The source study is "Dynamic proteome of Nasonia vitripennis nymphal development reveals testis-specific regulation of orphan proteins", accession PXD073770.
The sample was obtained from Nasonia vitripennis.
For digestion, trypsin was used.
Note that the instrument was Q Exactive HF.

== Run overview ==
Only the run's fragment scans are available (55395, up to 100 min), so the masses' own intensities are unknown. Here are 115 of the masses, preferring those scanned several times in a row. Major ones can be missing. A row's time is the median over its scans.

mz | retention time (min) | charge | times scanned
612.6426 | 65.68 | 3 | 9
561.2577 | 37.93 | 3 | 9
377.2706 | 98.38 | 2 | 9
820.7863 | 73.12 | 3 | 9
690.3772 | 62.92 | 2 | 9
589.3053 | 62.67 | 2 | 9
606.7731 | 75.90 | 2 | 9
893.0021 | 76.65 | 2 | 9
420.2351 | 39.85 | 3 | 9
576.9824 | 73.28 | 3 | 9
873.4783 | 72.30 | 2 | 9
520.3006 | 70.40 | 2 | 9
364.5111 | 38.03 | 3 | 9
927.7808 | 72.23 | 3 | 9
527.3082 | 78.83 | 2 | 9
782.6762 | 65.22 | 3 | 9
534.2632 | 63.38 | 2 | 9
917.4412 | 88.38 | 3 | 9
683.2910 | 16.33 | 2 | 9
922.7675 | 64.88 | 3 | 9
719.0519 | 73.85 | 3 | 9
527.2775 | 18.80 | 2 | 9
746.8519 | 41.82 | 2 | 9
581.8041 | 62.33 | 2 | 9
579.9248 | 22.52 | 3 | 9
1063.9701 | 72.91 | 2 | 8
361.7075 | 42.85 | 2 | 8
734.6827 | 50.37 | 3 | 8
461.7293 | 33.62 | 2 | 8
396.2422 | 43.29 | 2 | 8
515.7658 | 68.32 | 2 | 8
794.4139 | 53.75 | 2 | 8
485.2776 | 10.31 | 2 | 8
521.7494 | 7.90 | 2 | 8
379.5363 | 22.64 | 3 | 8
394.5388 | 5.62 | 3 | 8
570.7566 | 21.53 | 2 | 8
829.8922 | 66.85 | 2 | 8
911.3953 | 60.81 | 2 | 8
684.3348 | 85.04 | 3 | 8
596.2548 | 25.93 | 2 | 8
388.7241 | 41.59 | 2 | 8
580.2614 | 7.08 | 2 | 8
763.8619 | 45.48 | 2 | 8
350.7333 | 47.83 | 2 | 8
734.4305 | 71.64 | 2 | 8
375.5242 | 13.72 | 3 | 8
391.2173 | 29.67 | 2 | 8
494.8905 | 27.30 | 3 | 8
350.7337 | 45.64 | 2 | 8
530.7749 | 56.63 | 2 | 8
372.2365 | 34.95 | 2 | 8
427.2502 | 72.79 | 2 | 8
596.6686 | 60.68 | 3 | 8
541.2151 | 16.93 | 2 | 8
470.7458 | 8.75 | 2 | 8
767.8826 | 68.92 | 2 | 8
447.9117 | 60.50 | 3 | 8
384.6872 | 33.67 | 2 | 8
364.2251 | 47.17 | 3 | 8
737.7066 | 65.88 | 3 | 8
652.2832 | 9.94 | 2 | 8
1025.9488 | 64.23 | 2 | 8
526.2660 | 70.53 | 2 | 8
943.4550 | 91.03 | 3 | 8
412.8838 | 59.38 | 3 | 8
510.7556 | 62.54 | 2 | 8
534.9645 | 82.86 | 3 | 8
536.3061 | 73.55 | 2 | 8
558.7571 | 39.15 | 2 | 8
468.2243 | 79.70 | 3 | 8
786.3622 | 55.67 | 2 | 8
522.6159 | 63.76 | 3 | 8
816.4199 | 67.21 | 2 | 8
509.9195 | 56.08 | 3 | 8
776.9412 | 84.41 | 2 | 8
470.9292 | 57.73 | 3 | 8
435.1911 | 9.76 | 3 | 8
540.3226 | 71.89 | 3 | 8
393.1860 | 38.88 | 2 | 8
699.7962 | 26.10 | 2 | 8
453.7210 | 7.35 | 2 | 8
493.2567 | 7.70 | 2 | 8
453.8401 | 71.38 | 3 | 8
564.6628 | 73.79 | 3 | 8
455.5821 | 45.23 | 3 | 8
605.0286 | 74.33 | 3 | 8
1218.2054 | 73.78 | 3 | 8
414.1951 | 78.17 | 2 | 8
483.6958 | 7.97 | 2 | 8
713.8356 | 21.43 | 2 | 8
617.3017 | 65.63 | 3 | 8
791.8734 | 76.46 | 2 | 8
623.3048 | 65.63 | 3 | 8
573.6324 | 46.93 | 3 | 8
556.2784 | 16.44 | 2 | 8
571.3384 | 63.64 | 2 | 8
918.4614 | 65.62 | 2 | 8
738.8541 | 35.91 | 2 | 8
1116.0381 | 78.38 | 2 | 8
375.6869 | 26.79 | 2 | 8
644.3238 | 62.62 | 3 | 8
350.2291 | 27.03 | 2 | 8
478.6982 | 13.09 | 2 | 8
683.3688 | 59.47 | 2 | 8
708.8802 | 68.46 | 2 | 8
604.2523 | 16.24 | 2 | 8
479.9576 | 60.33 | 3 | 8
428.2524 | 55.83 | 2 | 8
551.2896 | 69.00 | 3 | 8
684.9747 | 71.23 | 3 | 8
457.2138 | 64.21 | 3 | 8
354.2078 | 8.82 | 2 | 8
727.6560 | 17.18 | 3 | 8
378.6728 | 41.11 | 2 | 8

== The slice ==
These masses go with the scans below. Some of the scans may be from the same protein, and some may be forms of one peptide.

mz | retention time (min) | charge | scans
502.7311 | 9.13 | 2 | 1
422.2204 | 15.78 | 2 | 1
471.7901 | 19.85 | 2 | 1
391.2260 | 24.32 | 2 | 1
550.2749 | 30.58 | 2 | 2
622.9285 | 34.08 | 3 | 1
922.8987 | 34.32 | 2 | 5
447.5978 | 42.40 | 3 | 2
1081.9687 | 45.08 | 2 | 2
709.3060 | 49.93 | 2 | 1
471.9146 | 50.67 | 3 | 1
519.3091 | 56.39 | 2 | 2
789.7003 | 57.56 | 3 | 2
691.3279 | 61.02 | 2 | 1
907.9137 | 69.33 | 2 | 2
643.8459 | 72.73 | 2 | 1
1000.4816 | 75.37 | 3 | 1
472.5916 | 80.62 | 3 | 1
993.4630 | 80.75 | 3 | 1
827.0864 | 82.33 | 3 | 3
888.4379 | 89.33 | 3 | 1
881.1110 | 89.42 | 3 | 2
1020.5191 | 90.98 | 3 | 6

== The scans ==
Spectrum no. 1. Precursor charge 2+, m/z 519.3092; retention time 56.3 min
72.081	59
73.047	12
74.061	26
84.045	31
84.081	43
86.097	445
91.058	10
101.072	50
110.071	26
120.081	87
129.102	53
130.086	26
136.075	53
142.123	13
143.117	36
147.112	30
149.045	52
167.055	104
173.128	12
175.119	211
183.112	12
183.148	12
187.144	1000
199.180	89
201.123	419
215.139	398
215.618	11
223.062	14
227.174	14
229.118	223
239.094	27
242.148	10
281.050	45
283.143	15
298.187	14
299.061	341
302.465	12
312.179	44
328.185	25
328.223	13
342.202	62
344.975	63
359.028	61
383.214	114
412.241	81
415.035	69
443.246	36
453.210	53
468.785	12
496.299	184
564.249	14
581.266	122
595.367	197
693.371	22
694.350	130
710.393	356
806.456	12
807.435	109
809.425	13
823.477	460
Candidates: {"TIIDVLAHR": "firm, 99%"}
Source protein: Annexin (100113566, A0A7M7QYY0)
Assignments:
187.144 → a2
823.477 → y7
86.097 → immonium L/I
215.139 → b2
710.393 → y6
175.119 → y1
595.367 → y5
496.299 → y4
383.214 → y3
199.180 → internal II-28
412.241 → y7^2+
72.081 → immonium V
312.179 → y2
443.246 → b4
110.071 → immonium H
74.061 → a1
328.185 → internal IDV
693.371 → y6-17
227.174 → internal II
298.187 → y5^2+
328.223 → b3
806.456 → y7-17
468.785 → y8^2+
Likely interfering peptide: DILIQYDR [z=2] - b2 229.118, b3 342.202, y3 453.210, y4 581.266, y5 694.350, y6 807.435

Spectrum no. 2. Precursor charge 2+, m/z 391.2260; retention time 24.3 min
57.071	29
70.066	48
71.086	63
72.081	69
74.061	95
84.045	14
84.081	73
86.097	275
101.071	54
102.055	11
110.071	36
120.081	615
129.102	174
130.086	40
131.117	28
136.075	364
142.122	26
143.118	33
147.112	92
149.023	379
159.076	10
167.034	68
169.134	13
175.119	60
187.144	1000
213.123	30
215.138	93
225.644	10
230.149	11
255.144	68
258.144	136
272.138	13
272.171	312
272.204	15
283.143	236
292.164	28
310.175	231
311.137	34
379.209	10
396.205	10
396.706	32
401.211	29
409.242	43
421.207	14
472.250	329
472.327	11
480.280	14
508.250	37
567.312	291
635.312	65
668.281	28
Candidates: {"TISAVYK": "firm, 99%"}
Source protein: Annexin (100113566, A0A7M7QYY0)
Assignments:
187.144 → a2
136.075 → immonium Y
567.312 → y5
86.097 → immonium L/I
310.175 → y2
129.102 → y1-18
258.144 → internal SAV
74.061 → a1
215.138 → b2
147.112 → y1
84.081 → immonium K-17
72.081 → immonium V
409.242 → y3
130.086 → y1-17
292.164 → y2-18
480.280 → y4
421.207 → internal SAVY
159.076 → internal SA

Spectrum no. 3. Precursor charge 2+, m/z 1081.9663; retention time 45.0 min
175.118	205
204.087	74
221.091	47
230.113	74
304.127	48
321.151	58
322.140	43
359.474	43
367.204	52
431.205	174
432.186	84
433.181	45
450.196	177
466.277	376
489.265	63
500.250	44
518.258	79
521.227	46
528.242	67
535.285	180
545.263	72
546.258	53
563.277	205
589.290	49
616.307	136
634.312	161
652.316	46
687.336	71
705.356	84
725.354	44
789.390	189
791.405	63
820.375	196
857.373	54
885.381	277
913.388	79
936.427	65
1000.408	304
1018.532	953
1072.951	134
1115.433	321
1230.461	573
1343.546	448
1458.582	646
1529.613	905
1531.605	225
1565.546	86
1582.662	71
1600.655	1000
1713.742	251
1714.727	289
Candidates: {"YGTQLAADIDDDC(+57.02)SGDYKR": "firm, 99%"}
Source protein: a variant or close relative of Annexin (100113566, A0A7M7QYY0)
Assignments:
1600.655 → y14
1529.613 → y13
1458.582 → y12
1230.461 → y10
1343.546 → y11
466.277 → y3
1115.433 → y9
1000.408 → y8
885.381 → y7
1713.742 → y15
563.277 → b5
175.118 → y1
820.375 → b8
535.285 → a5
450.196 → b4
634.312 → b6
616.307 → b6-18
1072.951 → precursor-18^2+
432.186 → b4-18
705.356 → b7
230.113 → internal TQ
545.263 → b5-18
687.336 → b7-18
857.373 → y15^2+
546.258 → b5-17
304.127 → b3-18
221.091 → b2
725.354 → y6
322.140 → b3

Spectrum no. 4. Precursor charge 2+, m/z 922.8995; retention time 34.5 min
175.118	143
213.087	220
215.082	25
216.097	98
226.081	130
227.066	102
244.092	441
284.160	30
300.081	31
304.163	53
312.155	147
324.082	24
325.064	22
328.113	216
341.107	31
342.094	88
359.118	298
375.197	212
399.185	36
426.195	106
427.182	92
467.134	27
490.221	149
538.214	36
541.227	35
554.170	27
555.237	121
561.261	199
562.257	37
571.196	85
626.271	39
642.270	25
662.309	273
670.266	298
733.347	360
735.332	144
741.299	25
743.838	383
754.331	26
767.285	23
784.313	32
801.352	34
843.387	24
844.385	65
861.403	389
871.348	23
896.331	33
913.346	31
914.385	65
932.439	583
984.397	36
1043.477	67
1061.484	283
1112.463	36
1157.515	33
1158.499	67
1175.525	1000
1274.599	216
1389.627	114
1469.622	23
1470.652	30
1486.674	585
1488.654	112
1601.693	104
Candidates: {"NEDPDVNEAQATADAER": "firm, 99%"}
Source protein: Annexin (100113566, A0A7M7QYY0)
Assignments:
1175.525 → y11
1486.674 → y14
932.439 → y9
244.092 → b2
861.403 → y8
743.838 → y14^2+
733.347 → y7
359.118 → b3
670.266 → b6
1061.484 → y10
662.309 → y6
213.087 → internal DP
1274.599 → y12
328.113 → internal DPD
375.197 → y3
561.261 → y5
490.221 → y4
312.155 → internal PDV
735.332 → y14-17^2+
175.118 → y1
226.081 → b2-18
555.237 → internal PDVNE
1389.627 → y13
426.195 → internal PDVN
1601.693 → y15
227.066 → b2-17
216.097 → a2
427.182 → internal DPDV
342.094 → b3-17
571.196 → b5
1158.499 → y11-17
1043.477 → y10-18
914.385 → precursor-17^2+
844.385 → y8-17
304.163 → y2
984.397 → b9
801.352 → y15^2+
896.331 → b8-17
1157.515 → y11-18
784.313 → b7
341.107 → b3-18
913.346 → b8
554.170 → b5-17
642.270 → a6
843.387 → y8-18
767.285 → b7-17

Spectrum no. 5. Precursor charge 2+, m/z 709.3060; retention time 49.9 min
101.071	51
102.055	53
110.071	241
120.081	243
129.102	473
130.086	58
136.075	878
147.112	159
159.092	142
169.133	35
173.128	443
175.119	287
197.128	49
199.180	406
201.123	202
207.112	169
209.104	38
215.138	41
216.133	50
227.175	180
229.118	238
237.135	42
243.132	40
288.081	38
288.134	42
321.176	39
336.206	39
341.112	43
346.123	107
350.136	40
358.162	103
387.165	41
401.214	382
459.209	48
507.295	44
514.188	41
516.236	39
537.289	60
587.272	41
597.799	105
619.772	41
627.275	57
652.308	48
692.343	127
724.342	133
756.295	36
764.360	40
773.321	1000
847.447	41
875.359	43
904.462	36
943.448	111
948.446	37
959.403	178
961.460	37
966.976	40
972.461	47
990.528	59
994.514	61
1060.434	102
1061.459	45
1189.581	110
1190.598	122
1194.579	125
Candidates: {"IDETWPC(+57.02)DPER": "firm, 99%"}
Source protein: Phosphoenolpyruvate carboxykinase [GTP] (100115526, A0A7M7G288)
Assignments:
773.321 → y6
401.214 → y3
175.119 → y1
229.118 → b2
201.123 → a2
959.403 → y7
159.092 → immonium W
346.123 → internal DET
358.162 → b3
627.275 → b5-18
102.055 → immonium E
459.209 → b4
387.165 → y6^2+
516.236 → y4
756.295 → y6-17

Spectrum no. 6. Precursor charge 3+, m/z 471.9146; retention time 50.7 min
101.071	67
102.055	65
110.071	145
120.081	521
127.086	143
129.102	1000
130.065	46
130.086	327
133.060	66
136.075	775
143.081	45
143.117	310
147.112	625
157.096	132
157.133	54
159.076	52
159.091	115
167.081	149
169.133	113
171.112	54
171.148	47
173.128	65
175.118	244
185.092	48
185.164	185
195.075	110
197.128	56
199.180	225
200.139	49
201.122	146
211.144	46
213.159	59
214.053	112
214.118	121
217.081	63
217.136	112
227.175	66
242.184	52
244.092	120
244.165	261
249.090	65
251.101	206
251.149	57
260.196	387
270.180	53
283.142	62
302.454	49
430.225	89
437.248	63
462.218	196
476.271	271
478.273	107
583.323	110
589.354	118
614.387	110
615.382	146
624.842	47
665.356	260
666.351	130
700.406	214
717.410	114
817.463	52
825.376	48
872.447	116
Candidates: {"TM(+15.99)YGKDLISELK": "firm, 99%"}
Source protein: Annexin (100113566, A0A7M7QYY0)
Assignments:
129.102 → y1-18
136.075 → immonium Y
147.112 → y1
260.196 → y2
130.086 → y1-17
476.271 → y4
589.354 → y5
583.323 → y10^2+
249.090 → b2
102.055 → immonium E
242.184 → y2-18
817.463 → y7
825.376 → b7
185.092 → b2-64

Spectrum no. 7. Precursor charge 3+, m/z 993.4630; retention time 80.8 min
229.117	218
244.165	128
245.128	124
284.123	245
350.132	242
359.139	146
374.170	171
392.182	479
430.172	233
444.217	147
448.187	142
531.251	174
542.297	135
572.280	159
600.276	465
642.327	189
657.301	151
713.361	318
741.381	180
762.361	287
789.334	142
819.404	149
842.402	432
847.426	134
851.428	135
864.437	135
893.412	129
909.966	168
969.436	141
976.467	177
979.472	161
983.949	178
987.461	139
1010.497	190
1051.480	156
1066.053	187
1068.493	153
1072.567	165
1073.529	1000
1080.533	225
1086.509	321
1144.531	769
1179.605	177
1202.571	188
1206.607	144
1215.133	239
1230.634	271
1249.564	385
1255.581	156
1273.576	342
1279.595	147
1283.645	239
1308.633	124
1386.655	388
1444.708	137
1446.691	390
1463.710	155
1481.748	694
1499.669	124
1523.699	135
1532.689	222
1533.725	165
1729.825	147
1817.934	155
Candidates: {"YHVQC(+57.02)TPTVYPADPFEPELDAEMLR": "good, 90%"}
Source protein: Annexin (100113566, A0A7M7QYY0)
Assignments:
1073.529 → y9
1446.691 → y12
1249.564 → b10
1086.509 → b9
284.123 → internal PAD
1532.689 → b13
1202.571 → y10
976.467 → y8
531.251 → y4-17
374.170 → internal PFE
1068.493 → b9-18
1729.825 → y15
359.139 → internal C(+57.02)TP
789.334 → b6
969.436 → b8-18
987.461 → precursor-18^3+
847.426 → y7

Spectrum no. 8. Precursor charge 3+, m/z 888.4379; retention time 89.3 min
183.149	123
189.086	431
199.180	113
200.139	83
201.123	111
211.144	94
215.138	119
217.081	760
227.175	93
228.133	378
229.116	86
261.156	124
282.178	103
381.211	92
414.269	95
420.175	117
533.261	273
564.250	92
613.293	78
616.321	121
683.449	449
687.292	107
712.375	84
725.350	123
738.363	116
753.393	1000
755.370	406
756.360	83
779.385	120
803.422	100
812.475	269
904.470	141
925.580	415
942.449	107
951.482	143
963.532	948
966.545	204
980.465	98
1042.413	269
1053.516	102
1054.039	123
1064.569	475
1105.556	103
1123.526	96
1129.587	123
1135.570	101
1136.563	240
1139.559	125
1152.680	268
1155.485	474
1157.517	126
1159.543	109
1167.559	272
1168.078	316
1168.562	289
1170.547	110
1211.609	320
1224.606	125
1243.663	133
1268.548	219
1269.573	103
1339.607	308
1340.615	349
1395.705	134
Candidates: {"SELGGNFEDAIIALM(+15.99)TPLPQFYAK, carrying a sodium ion in place of a proton (+21.982 Da) at an undetermined site": "good, 90%"}
Source protein: Annexin (100113566, A0A7M7QYY0)
Assignments:
753.393 → y6
963.532 → y8
217.081 → b2
1064.569 → y9
1155.485 → b11
189.086 → a2
228.133 → internal LGG
1340.615 → b13 13C
1211.609 → y10
1339.607 → b13
1167.559 → y21^2+
1042.413 → b10
1268.548 → b12
904.470 → y16^2+
1395.705 → y12
183.149 → internal PL-28
199.180 → internal II-28
201.123 → y2-17
687.292 → b7-18
1053.516 → y18^2+
1135.570 → y21-64^2+
211.144 → internal PL
227.175 → internal II
381.211 → y3
200.139 → y2-18

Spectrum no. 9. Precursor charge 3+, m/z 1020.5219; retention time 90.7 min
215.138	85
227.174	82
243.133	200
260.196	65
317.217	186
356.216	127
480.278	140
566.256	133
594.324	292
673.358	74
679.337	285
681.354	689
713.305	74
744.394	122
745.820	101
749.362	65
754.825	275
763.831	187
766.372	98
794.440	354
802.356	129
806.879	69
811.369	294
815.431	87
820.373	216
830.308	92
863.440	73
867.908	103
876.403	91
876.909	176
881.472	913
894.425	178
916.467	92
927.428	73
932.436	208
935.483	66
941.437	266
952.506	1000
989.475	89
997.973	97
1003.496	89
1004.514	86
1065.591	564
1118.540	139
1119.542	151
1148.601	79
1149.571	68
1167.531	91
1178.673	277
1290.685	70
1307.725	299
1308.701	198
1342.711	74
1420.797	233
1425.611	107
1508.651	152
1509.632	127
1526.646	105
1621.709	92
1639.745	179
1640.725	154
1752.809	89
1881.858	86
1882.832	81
Candidates: {"ELHDAISGAGTDEETIIEILASLSNYGIK": "firm, 99%"}
Source protein: Annexin (100113566, A0A7M7QYY0)
Assignments:
952.506 → y9
881.472 → y8
681.354 → y6
1065.591 → y10
794.440 → y7
1307.725 → y12
811.369 → b16-18^2+
594.324 → y5
679.337 → b6
1178.673 → y11
754.825 → b15-18^2+
941.437 → b18^2+
1420.797 → y13
820.373 → b16^2+
932.436 → b18-18^2+
243.133 → b2
763.831 → b15^2+
317.217 → y3
1639.745 → b16
894.425 → b9
876.909 → b17^2+
1508.651 → b15-18
480.278 → y4
566.256 → b5
356.216 → internal IIE
1425.611 → b14
1526.646 → b15
867.908 → b17-18^2+
766.372 → b7
997.973 → b19^2+
1621.709 → b16-18
1167.531 → b12
1752.809 → b17
1881.858 → b18
1004.514 → y18^2+
215.138 → a2
227.174 → internal II
713.305 → b14^2+
1290.685 → y12-17
935.483 → y9-17
260.196 → y2

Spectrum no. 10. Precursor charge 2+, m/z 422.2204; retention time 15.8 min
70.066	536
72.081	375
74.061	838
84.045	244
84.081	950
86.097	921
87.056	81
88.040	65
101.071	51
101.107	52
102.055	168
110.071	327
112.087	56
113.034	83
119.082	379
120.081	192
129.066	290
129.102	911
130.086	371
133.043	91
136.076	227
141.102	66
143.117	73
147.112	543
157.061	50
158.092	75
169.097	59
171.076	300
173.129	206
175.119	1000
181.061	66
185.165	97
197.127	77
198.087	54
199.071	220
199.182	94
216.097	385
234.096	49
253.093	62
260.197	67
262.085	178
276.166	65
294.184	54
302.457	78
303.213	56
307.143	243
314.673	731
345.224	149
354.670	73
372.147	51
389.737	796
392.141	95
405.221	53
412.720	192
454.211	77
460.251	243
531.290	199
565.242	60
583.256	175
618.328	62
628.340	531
Candidates: {"TNPADVAR": "firm, 99%"}
Source protein: Phosphoenolpyruvate carboxykinase [GTP] (100115526, A0A7M7G288)
Assignments:
175.119 → y1
74.061 → a1
314.673 → y6^2+
70.066 → immonium P
628.340 → y6
216.097 → b2
72.081 → immonium V
460.251 → y4
199.071 → b2-17
531.290 → y5
345.224 → y3
87.056 → immonium N
158.092 → y1-17
88.040 → immonium D
112.087 → immonium R-17
198.087 → b2-18

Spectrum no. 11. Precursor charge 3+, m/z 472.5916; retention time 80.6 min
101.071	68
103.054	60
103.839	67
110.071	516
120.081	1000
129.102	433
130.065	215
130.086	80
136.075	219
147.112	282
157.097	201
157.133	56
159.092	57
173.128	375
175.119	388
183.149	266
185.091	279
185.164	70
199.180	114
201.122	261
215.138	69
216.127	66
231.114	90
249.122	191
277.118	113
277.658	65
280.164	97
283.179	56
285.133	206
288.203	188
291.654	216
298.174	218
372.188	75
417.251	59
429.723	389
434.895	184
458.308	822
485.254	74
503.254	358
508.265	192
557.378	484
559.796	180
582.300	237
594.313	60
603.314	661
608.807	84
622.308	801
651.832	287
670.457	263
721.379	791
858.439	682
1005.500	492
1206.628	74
Candidates: {"LPSIFHVNWFR": "firm, 99%"}
Source protein: Phosphoenolpyruvate carboxykinase [GTP] (100115526, A0A7M7G288)
Assignments:
120.081 → immonium F
622.308 → y4
721.379 → y5
858.439 → y6
603.314 → y9^2+
110.071 → immonium H
1005.500 → y7
429.723 → y6^2+
175.119 → y1
173.128 → internal SI-28
503.254 → y7^2+
651.832 → y10^2+
185.091 → internal PS
183.149 → a2
201.122 → internal SI
582.300 → internal PSIFH
298.174 → b3
285.133 → internal FH
157.097 → internal PS-28
508.265 → y3
434.895 → y10^3+
559.796 → y8^2+
280.164 → b3-18
594.313 → y9-18^2+
159.092 → immonium W

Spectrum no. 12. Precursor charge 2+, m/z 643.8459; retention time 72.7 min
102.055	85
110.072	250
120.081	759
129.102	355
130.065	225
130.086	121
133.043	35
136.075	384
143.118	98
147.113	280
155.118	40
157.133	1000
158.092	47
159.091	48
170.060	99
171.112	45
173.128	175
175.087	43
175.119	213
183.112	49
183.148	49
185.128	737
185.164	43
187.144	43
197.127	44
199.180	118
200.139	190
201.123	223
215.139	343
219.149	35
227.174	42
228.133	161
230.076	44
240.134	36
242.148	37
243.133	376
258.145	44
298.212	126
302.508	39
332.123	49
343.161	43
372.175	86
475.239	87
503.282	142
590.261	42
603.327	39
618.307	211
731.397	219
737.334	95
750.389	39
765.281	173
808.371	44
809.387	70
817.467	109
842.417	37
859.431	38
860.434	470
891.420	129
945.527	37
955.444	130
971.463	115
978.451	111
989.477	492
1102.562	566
Candidates: {"AILEELDNLEK": "firm, 99%"}
Source protein: Phosphoenolpyruvate carboxykinase [GTP] (100115526, A0A7M7G288)
Assignments:
157.133 → a2
185.128 → b2
1102.562 → y9
989.477 → y8
860.434 → y7
243.133 → internal LE
129.102 → y1-18
215.139 → internal LE-28
147.113 → y1
731.397 → y6
618.307 → y5
200.139 → internal NL-28
228.133 → internal NL
503.282 → y4
298.212 → b3
130.086 → y1-17
199.180 → internal IL-28
971.463 → y8-18
372.175 → internal LEE
102.055 → immonium E
230.076 → internal DN
258.145 → y2-18
343.161 → internal LDN
227.174 → internal IL
842.417 → y7-18
Likely interfering peptide: DYHADYPIFAFDYHR [z=3] - y1 175.119, y3 475.239, y5 737.334, b6 765.281, y6 808.371, y7 955.444

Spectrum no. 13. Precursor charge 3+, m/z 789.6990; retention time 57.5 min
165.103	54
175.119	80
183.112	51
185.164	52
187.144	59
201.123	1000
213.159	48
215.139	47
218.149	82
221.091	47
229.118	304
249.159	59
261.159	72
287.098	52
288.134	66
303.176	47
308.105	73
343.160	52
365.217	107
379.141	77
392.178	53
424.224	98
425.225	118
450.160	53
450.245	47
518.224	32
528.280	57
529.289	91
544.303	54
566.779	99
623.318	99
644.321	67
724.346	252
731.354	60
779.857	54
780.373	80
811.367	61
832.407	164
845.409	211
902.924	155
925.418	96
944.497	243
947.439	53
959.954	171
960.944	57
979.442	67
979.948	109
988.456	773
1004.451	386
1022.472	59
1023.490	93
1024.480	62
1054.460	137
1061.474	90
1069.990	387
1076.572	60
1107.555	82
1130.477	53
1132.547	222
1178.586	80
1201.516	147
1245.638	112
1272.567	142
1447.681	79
Candidates: {"DLYGNDLESDIKGDTSGHFQR": "firm, 99%"}
Source protein: Annexin (100113566, A0A7M7QYY0)
Assignments:
201.123 → a2
988.456 → y18^2+
1069.990 → y19^2+
1004.451 → y9
229.118 → b2
724.346 → y13^2+
1132.547 → y10
845.409 → y15^2+
959.954 → y17^2+
832.407 → y7
902.924 → y16^2+
1245.638 → y11
979.948 → y18-17^2+
566.779 → y10^2+
623.318 → y11^2+
1061.474 → y19-17^2+
175.119 → y1
1447.681 → y13
644.321 → y5
979.442 → y18-18^2+
731.354 → y6
779.857 → y14-18^2+
450.160 → internal YGND
947.439 → y8
392.178 → b3
343.160 → internal NDL
287.098 → internal GND
303.176 → y2
221.091 → internal YG
450.245 → y3
Likely interfering peptide: FC(+57.02)AFENSPAMYSR [z=2] - b2 308.105, b3 379.141, y8 925.418, y9 1054.460, y11 1272.567

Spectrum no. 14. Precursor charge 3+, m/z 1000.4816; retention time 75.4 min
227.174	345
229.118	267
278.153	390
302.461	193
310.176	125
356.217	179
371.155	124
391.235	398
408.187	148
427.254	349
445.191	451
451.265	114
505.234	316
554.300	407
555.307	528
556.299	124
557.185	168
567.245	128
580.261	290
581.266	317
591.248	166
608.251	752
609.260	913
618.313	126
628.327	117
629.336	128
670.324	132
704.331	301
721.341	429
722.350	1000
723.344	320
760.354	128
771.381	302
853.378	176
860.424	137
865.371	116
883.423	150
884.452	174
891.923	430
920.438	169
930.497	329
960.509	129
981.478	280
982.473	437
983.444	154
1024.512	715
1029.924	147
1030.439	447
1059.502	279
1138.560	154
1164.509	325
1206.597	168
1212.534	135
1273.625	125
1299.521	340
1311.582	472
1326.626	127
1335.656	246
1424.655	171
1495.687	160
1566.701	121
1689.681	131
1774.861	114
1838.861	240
Candidates: {"AINPENGFFGVAPGTSNSTNPNAM(+15.99)ATIYK": "tentative, 60%"}
Source protein: Phosphoenolpyruvate carboxykinase [GTP] (100115526, A0A7M7G288), if the peptide is right
Assignments:
1024.512 → y9
891.923 → y17^2+
1138.560 → y10
883.423 → y17-17^2+
960.509 → y9-64
1326.626 → y12
310.176 → y2

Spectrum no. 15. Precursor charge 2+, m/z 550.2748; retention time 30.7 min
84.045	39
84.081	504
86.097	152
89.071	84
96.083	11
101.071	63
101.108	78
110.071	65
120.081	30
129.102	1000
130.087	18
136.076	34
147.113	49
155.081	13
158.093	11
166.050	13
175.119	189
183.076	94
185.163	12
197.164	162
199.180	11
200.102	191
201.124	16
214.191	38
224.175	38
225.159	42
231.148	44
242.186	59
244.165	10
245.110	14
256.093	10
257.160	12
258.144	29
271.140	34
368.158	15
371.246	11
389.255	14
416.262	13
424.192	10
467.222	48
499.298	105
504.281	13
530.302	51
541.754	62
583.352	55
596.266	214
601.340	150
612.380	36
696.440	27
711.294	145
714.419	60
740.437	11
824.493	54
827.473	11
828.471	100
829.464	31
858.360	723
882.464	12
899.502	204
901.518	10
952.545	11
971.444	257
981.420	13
Candidates: {"KIFDEYER": "firm, 99%"}
Source protein: Annexin (100113566, A0A7M7QYY0)
Assignments:
858.360 → y6
84.081 → immonium K-17
971.444 → y7
596.266 → y4
175.119 → y1
86.097 → immonium L/I
711.294 → y5
101.108 → a1
541.754 → precursor-17^2+
242.186 → b2
467.222 → y3
225.159 → b2-17
84.045 → immonium E-18
214.191 → a2
224.175 → b2-18
136.076 → immonium Y
120.081 → immonium F
389.255 → b3
504.281 → b4
371.246 → b3-18
158.093 → y1-17

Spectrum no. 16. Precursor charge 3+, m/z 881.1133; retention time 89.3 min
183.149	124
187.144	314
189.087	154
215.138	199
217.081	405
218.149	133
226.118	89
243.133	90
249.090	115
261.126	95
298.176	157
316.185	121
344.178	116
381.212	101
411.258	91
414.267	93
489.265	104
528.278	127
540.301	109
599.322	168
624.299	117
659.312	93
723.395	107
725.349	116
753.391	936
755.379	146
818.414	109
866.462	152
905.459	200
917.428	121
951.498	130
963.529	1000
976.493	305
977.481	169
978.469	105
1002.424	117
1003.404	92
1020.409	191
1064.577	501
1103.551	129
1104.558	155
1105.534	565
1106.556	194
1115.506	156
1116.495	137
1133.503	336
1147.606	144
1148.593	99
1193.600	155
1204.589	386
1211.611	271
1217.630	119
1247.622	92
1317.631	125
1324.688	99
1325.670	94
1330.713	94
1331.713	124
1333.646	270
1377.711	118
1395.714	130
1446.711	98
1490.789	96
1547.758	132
Against scan 8, the neutral mass is about 21.97 Da lighter. The peaks in common include scan 8's b2, y3, y6, y8, y9, y10 and y12. Moved by the same mass: that scan's b11 to 1133.503, b13 to 1317.631.
Candidates: {"SELGGNFEDAIIALM(+15.99)TPLPQFYAK": "firm, 99%"}
Source protein: Annexin (100113566, A0A7M7QYY0)
Assignments:
963.529 → y8
753.391 → y6
1064.577 → y9
217.081 → b2
1133.503 → b11
1211.611 → y10
1020.409 → b10
1115.506 → b11-18
1193.600 → y10-18
189.087 → a2
866.462 → y7
1147.606 → y10-64
1116.495 → b11-17
218.149 → y2
1395.714 → y12
528.278 → y4
1317.631 → b13
1377.711 → y12-18
1002.424 → b10-18
249.090 → internal M(+15.99)T
381.212 → y3
1324.688 → y11
1490.789 → y13-18
261.126 → internal LM(+15.99)
1003.404 → b10-17
243.133 → internal EL
226.118 → internal PQ
Likely interfering peptide: TITLEVEASDTIENVK [z=2] - b2 215.138, b3 316.185, y4 489.265, y8 905.459, y9 976.493, y10 1105.534, y12 1333.646

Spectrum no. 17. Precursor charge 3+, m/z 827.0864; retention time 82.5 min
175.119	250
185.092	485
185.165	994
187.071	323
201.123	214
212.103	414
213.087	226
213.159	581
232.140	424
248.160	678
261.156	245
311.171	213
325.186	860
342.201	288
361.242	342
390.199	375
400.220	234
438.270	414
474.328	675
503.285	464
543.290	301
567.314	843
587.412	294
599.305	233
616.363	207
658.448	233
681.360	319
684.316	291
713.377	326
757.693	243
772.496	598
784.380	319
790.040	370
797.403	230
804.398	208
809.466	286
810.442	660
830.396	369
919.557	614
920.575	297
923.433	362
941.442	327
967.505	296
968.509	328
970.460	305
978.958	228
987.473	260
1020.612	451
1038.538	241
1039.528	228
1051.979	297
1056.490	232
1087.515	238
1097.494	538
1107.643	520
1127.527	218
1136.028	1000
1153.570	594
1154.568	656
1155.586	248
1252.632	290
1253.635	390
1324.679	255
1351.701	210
Candidates: {"LVEAGEGQWGTDESTFNAILITK": "firm, 99%"}
Source protein: Annexin (100113566, A0A7M7QYY0)
Assignments:
185.165 → a2
248.160 → y2
474.328 → y4
919.557 → y8
772.496 → y7
213.159 → b2
1107.643 → y10
1020.612 → y9
361.242 → y3
784.380 → b8
970.460 → b9
587.412 → y5
342.201 → b3
599.305 → b6
658.448 → y6
1351.701 → y12
Likely interfering peptide: ISQAVDAGIIFSTDSK [z=2] - b2 201.123, b4 400.220, y6 684.316, y7 797.403, y9 967.505, y10 1038.538, y11 1153.570, y12 1252.632

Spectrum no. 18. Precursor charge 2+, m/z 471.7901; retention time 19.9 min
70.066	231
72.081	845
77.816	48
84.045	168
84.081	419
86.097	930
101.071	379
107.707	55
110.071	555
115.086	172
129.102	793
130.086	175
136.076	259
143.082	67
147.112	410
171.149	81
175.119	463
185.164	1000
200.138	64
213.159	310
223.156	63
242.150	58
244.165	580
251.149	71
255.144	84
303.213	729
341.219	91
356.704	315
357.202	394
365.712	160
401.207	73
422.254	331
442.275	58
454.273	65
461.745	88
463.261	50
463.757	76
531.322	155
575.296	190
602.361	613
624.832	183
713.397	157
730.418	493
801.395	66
Candidates: {"VLQALDKR": "firm, 99%"}
Source protein: Phosphoenolpyruvate carboxykinase [GTP] (100115526, A0A7M7G288)
Assignments:
185.164 → a2
86.097 → immonium L/I
72.081 → immonium V
303.213 → y2
602.361 → y5
730.418 → y6
175.119 → y1
84.081 → immonium K-17
357.202 → y6-17^2+
101.071 → immonium Q
422.254 → y7^2+
356.704 → y6-18^2+
213.159 → b2
84.045 → immonium Q-17
365.712 → y6^2+
713.397 → y6-17
531.322 → y4
341.219 → b3
242.150 → internal LQ

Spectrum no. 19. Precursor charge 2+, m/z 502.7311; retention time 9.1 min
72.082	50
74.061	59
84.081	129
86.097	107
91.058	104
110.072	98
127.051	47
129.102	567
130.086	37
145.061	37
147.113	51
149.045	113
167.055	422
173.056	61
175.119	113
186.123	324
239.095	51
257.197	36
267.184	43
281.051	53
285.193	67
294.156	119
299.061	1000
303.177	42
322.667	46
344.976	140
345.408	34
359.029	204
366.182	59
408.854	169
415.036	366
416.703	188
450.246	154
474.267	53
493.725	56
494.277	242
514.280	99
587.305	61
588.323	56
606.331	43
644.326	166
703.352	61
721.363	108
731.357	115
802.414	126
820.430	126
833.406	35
Compared with scan 13, the neutral mass is about 1362.63 Da lighter. Shared peaks include scan 13's y1, y2, y3, y5 and y6.
Candidates: {"GDTSGHFQR": "firm, 99%"}
Source protein: Annexin (100113566, A0A7M7QYY0)
Assignments:
416.703 → y7^2+
644.326 → y5
450.246 → y3
294.156 → y4^2+
731.357 → y6
175.119 → y1
110.072 → immonium H
173.056 → b2
587.305 → y4
366.182 → y6^2+
74.061 → immonium T
493.725 → precursor-18^2+
322.667 → y5^2+
303.177 → y2
145.061 → a2

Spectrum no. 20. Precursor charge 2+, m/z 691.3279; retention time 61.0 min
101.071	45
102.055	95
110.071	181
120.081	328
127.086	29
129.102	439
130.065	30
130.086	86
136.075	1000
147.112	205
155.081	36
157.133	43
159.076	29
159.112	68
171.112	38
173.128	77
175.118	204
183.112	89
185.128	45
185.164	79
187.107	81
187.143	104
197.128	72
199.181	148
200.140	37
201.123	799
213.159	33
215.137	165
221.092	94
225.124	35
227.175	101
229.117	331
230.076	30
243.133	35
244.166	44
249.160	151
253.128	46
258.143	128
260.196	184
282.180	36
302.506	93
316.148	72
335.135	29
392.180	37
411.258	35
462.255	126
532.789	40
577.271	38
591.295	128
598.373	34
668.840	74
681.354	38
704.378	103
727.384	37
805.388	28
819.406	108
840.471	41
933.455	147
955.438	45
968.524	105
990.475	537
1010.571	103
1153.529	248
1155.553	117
Compared with scan 13, the neutral mass is about 985.43 Da lighter. Recurring here: that scan's b2 and b3. Shifted by that mass, divided by the ion's charge: scan 13's y10 to 147.112 (y1 here), y11 to 260.196 (y2 here), y13 to 462.255 (y4 here), y19^2+ to 577.271 (y10^2+ here).
Candidates: {"DLYGNDLESDIK": "firm, 99%"}
Source protein: Annexin (100113566, A0A7M7QYY0)
Assignments:
136.075 → immonium Y
201.123 → a2
990.475 → y9
129.102 → y1-18
229.117 → b2
1153.529 → y10
147.112 → y1
260.196 → y2
215.137 → internal LE-28
933.455 → y8
591.295 → y5
462.255 → y4
819.406 → y7
704.378 → y6
102.055 → immonium E
221.092 → internal YG
130.086 → y1-17
316.148 → internal SDI
577.271 → y10^2+
392.180 → b3
225.124 → internal LE-18
243.133 → internal LE
230.076 → internal ND
335.135 → internal YGN

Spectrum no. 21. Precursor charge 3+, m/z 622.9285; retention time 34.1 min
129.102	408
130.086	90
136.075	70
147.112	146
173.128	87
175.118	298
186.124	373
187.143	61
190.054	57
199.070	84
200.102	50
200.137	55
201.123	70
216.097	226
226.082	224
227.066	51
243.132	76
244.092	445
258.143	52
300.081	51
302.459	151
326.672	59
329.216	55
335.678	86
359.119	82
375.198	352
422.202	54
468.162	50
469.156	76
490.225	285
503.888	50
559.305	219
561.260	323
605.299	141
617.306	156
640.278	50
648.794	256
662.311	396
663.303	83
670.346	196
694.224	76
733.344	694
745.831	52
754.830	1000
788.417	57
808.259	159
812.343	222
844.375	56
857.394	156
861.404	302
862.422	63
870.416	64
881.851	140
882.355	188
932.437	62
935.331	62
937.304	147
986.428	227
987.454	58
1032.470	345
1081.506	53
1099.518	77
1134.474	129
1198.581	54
Against scan 4, the neutral mass is about 21.98 Da heavier. The peaks in common include scan 4's y1, y3, y4, y5, y6, y7, y8 and y9. Shifted by that mass, divided by the ion's charge: scan 4's b8 to 935.331, y14^2+ to 754.830, y15^2+ to 812.343.
Candidates: {"NEDPDVNEAQATADAER with a sodium ion in place of a proton (+21.982 Da) (unlocalised)": "good, 90%"}
Source protein: Annexin (100113566, A0A7M7QYY0)
Assignments:
754.830 → y14^2+
733.344 → y7
244.092 → b2
662.311 → y6
375.198 → y3
561.260 → y5
861.404 → y8
175.118 → y1
490.225 → y4
648.794 → y12^2+
216.097 → a2
226.082 → b2-18
812.343 → y15^2+
359.119 → b3
935.331 → b8
932.437 → y9
844.375 → y8-17
422.202 → y8-18^2+
745.831 → y14-18^2+
227.066 → b2-17
200.102 → internal AQ
640.278 → y12-17^2+

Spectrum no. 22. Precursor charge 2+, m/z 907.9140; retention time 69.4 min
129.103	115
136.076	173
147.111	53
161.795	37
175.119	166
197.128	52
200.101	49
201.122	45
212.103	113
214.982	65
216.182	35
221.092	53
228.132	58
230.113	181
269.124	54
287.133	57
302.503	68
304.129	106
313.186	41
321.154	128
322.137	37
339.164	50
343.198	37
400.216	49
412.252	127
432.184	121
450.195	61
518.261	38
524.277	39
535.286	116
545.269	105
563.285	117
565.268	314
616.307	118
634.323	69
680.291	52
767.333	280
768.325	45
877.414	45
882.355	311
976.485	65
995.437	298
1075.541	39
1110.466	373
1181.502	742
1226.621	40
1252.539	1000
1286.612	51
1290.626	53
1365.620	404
Candidates: {"YGTQLAADIDSDFGGER": "firm, 99%"}
Source protein: a variant or close relative of Annexin (100113566, A0A7M7QYY0)
Assignments:
1252.539 → y12
1181.502 → y11
1365.620 → y13
1110.466 → y10
565.268 → y5
882.355 → y8
995.437 → y9
767.333 → y7
230.113 → internal TQ
136.076 → immonium Y
175.119 → y1
432.184 → b4-18
616.307 → b6-18
563.285 → b5
535.286 → a5
212.103 → internal TQ-18
304.129 → b3-18
545.269 → b5-18
634.323 → b6
450.195 → b4
287.133 → y2-17
221.092 → b2
680.291 → y6
400.216 → internal GTQL
313.186 → internal QLA
343.198 → internal TQL
322.137 → b3

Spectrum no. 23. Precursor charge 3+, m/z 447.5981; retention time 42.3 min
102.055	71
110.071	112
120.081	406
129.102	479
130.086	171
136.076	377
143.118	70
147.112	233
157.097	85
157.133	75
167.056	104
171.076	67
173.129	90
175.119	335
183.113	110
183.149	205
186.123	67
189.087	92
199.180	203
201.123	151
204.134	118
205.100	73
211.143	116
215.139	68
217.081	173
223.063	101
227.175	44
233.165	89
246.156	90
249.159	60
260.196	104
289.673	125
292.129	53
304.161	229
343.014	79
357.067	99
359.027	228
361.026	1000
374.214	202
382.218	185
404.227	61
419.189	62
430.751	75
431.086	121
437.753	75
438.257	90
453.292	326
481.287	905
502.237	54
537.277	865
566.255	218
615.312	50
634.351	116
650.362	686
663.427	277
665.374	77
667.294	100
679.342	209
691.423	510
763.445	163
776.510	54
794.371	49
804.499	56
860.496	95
Candidates: {"RPAGVPLIYQAR": "firm, 99%"}
Source protein: Phosphoenolpyruvate carboxykinase [GTP] (100115526, A0A7M7G288)
Assignments:
481.287 → b5
537.277 → y4
650.362 → y5
691.423 → b7
136.076 → immonium Y
175.119 → y1
453.292 → a5
663.427 → a7
374.214 → y3
382.218 → b4
763.445 → y6
289.673 → b6^2+
860.496 → y7
246.156 → y2
430.751 → y7^2+

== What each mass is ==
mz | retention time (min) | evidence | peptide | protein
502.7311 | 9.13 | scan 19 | GDTSGHFQR | Annexin (A0A7M7QYY0)
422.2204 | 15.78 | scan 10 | TNPADVAR | Phosphoenolpyruvate carboxykinase [GTP] (A0A7M7G288)
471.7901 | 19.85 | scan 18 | VLQALDKR | Phosphoenolpyruvate carboxykinase [GTP] (A0A7M7G288)
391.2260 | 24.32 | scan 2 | TISAVYK | Annexin (A0A7M7QYY0)
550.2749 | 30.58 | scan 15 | KIFDEYER | Annexin (A0A7M7QYY0)
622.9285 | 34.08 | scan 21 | NEDPDVNEAQATADAER plus a sodium ion in place of a proton (+21.982 Da), site not determined | Annexin (A0A7M7QYY0)
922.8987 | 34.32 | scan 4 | NEDPDVNEAQATADAER | Annexin (A0A7M7QYY0)
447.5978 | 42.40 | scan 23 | RPAGVPLIYQAR | Phosphoenolpyruvate carboxykinase [GTP] (A0A7M7G288)
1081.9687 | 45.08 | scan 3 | YGTQLAADIDDDC(+57.02)SGDYKR | a variant or close relative of Annexin (A0A7M7QYY0)
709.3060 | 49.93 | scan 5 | IDETWPC(+57.02)DPER | Phosphoenolpyruvate carboxykinase [GTP] (A0A7M7G288)
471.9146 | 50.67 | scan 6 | TM(+15.99)YGKDLISELK | Annexin (A0A7M7QYY0)
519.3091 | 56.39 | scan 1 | TIIDVLAHR | Annexin (A0A7M7QYY0)
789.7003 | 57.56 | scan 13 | DLYGNDLESDIKGDTSGHFQR | Annexin (A0A7M7QYY0)
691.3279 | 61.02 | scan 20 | DLYGNDLESDIK | Annexin (A0A7M7QYY0)
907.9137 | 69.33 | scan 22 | YGTQLAADIDSDFGGER | a variant or close relative of Annexin (A0A7M7QYY0)
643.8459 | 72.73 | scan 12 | AILEELDNLEK | Phosphoenolpyruvate carboxykinase [GTP] (A0A7M7G288)
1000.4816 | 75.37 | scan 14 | AINPENGFFGVAPGTSNSTNPNAM(+15.99)ATIYK (uncertain) | Phosphoenolpyruvate carboxykinase [GTP] (A0A7M7G288), if the peptide is right
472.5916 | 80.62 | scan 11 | LPSIFHVNWFR | Phosphoenolpyruvate carboxykinase [GTP] (A0A7M7G288)
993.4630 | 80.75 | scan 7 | YHVQC(+57.02)TPTVYPADPFEPELDAEMLR | Annexin (A0A7M7QYY0)
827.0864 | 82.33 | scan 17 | LVEAGEGQWGTDESTFNAILITK | Annexin (A0A7M7QYY0)
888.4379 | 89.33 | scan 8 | SELGGNFEDAIIALM(+15.99)TPLPQFYAK + a sodium ion in place of a proton (+21.982 Da) (site open) | Annexin (A0A7M7QYY0)
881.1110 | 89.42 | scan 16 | SELGGNFEDAIIALM(+15.99)TPLPQFYAK | Annexin (A0A7M7QYY0)
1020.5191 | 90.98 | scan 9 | ELHDAISGAGTDEETIIEILASLSNYGIK | Annexin (A0A7M7QYY0)

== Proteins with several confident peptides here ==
- Scans 1, 2, 3, 4, 6, 7, 8, 9, 13, 15, 16, 17, 19, 20, 21 and 22: 14 peptides of Annexin (100113566, A0A7M7QYY0) or of its close relatives.
- Scans 5, 10, 11, 12, 18 and 23: 6 peptides of Phosphoenolpyruvate carboxykinase [GTP] (100115526, A0A7M7G288). These scans cover residues 182-189, 283-290, 310-320, 541-552, 612-622 and 711-721 of its 726 residues. Scan 14 may belong here too.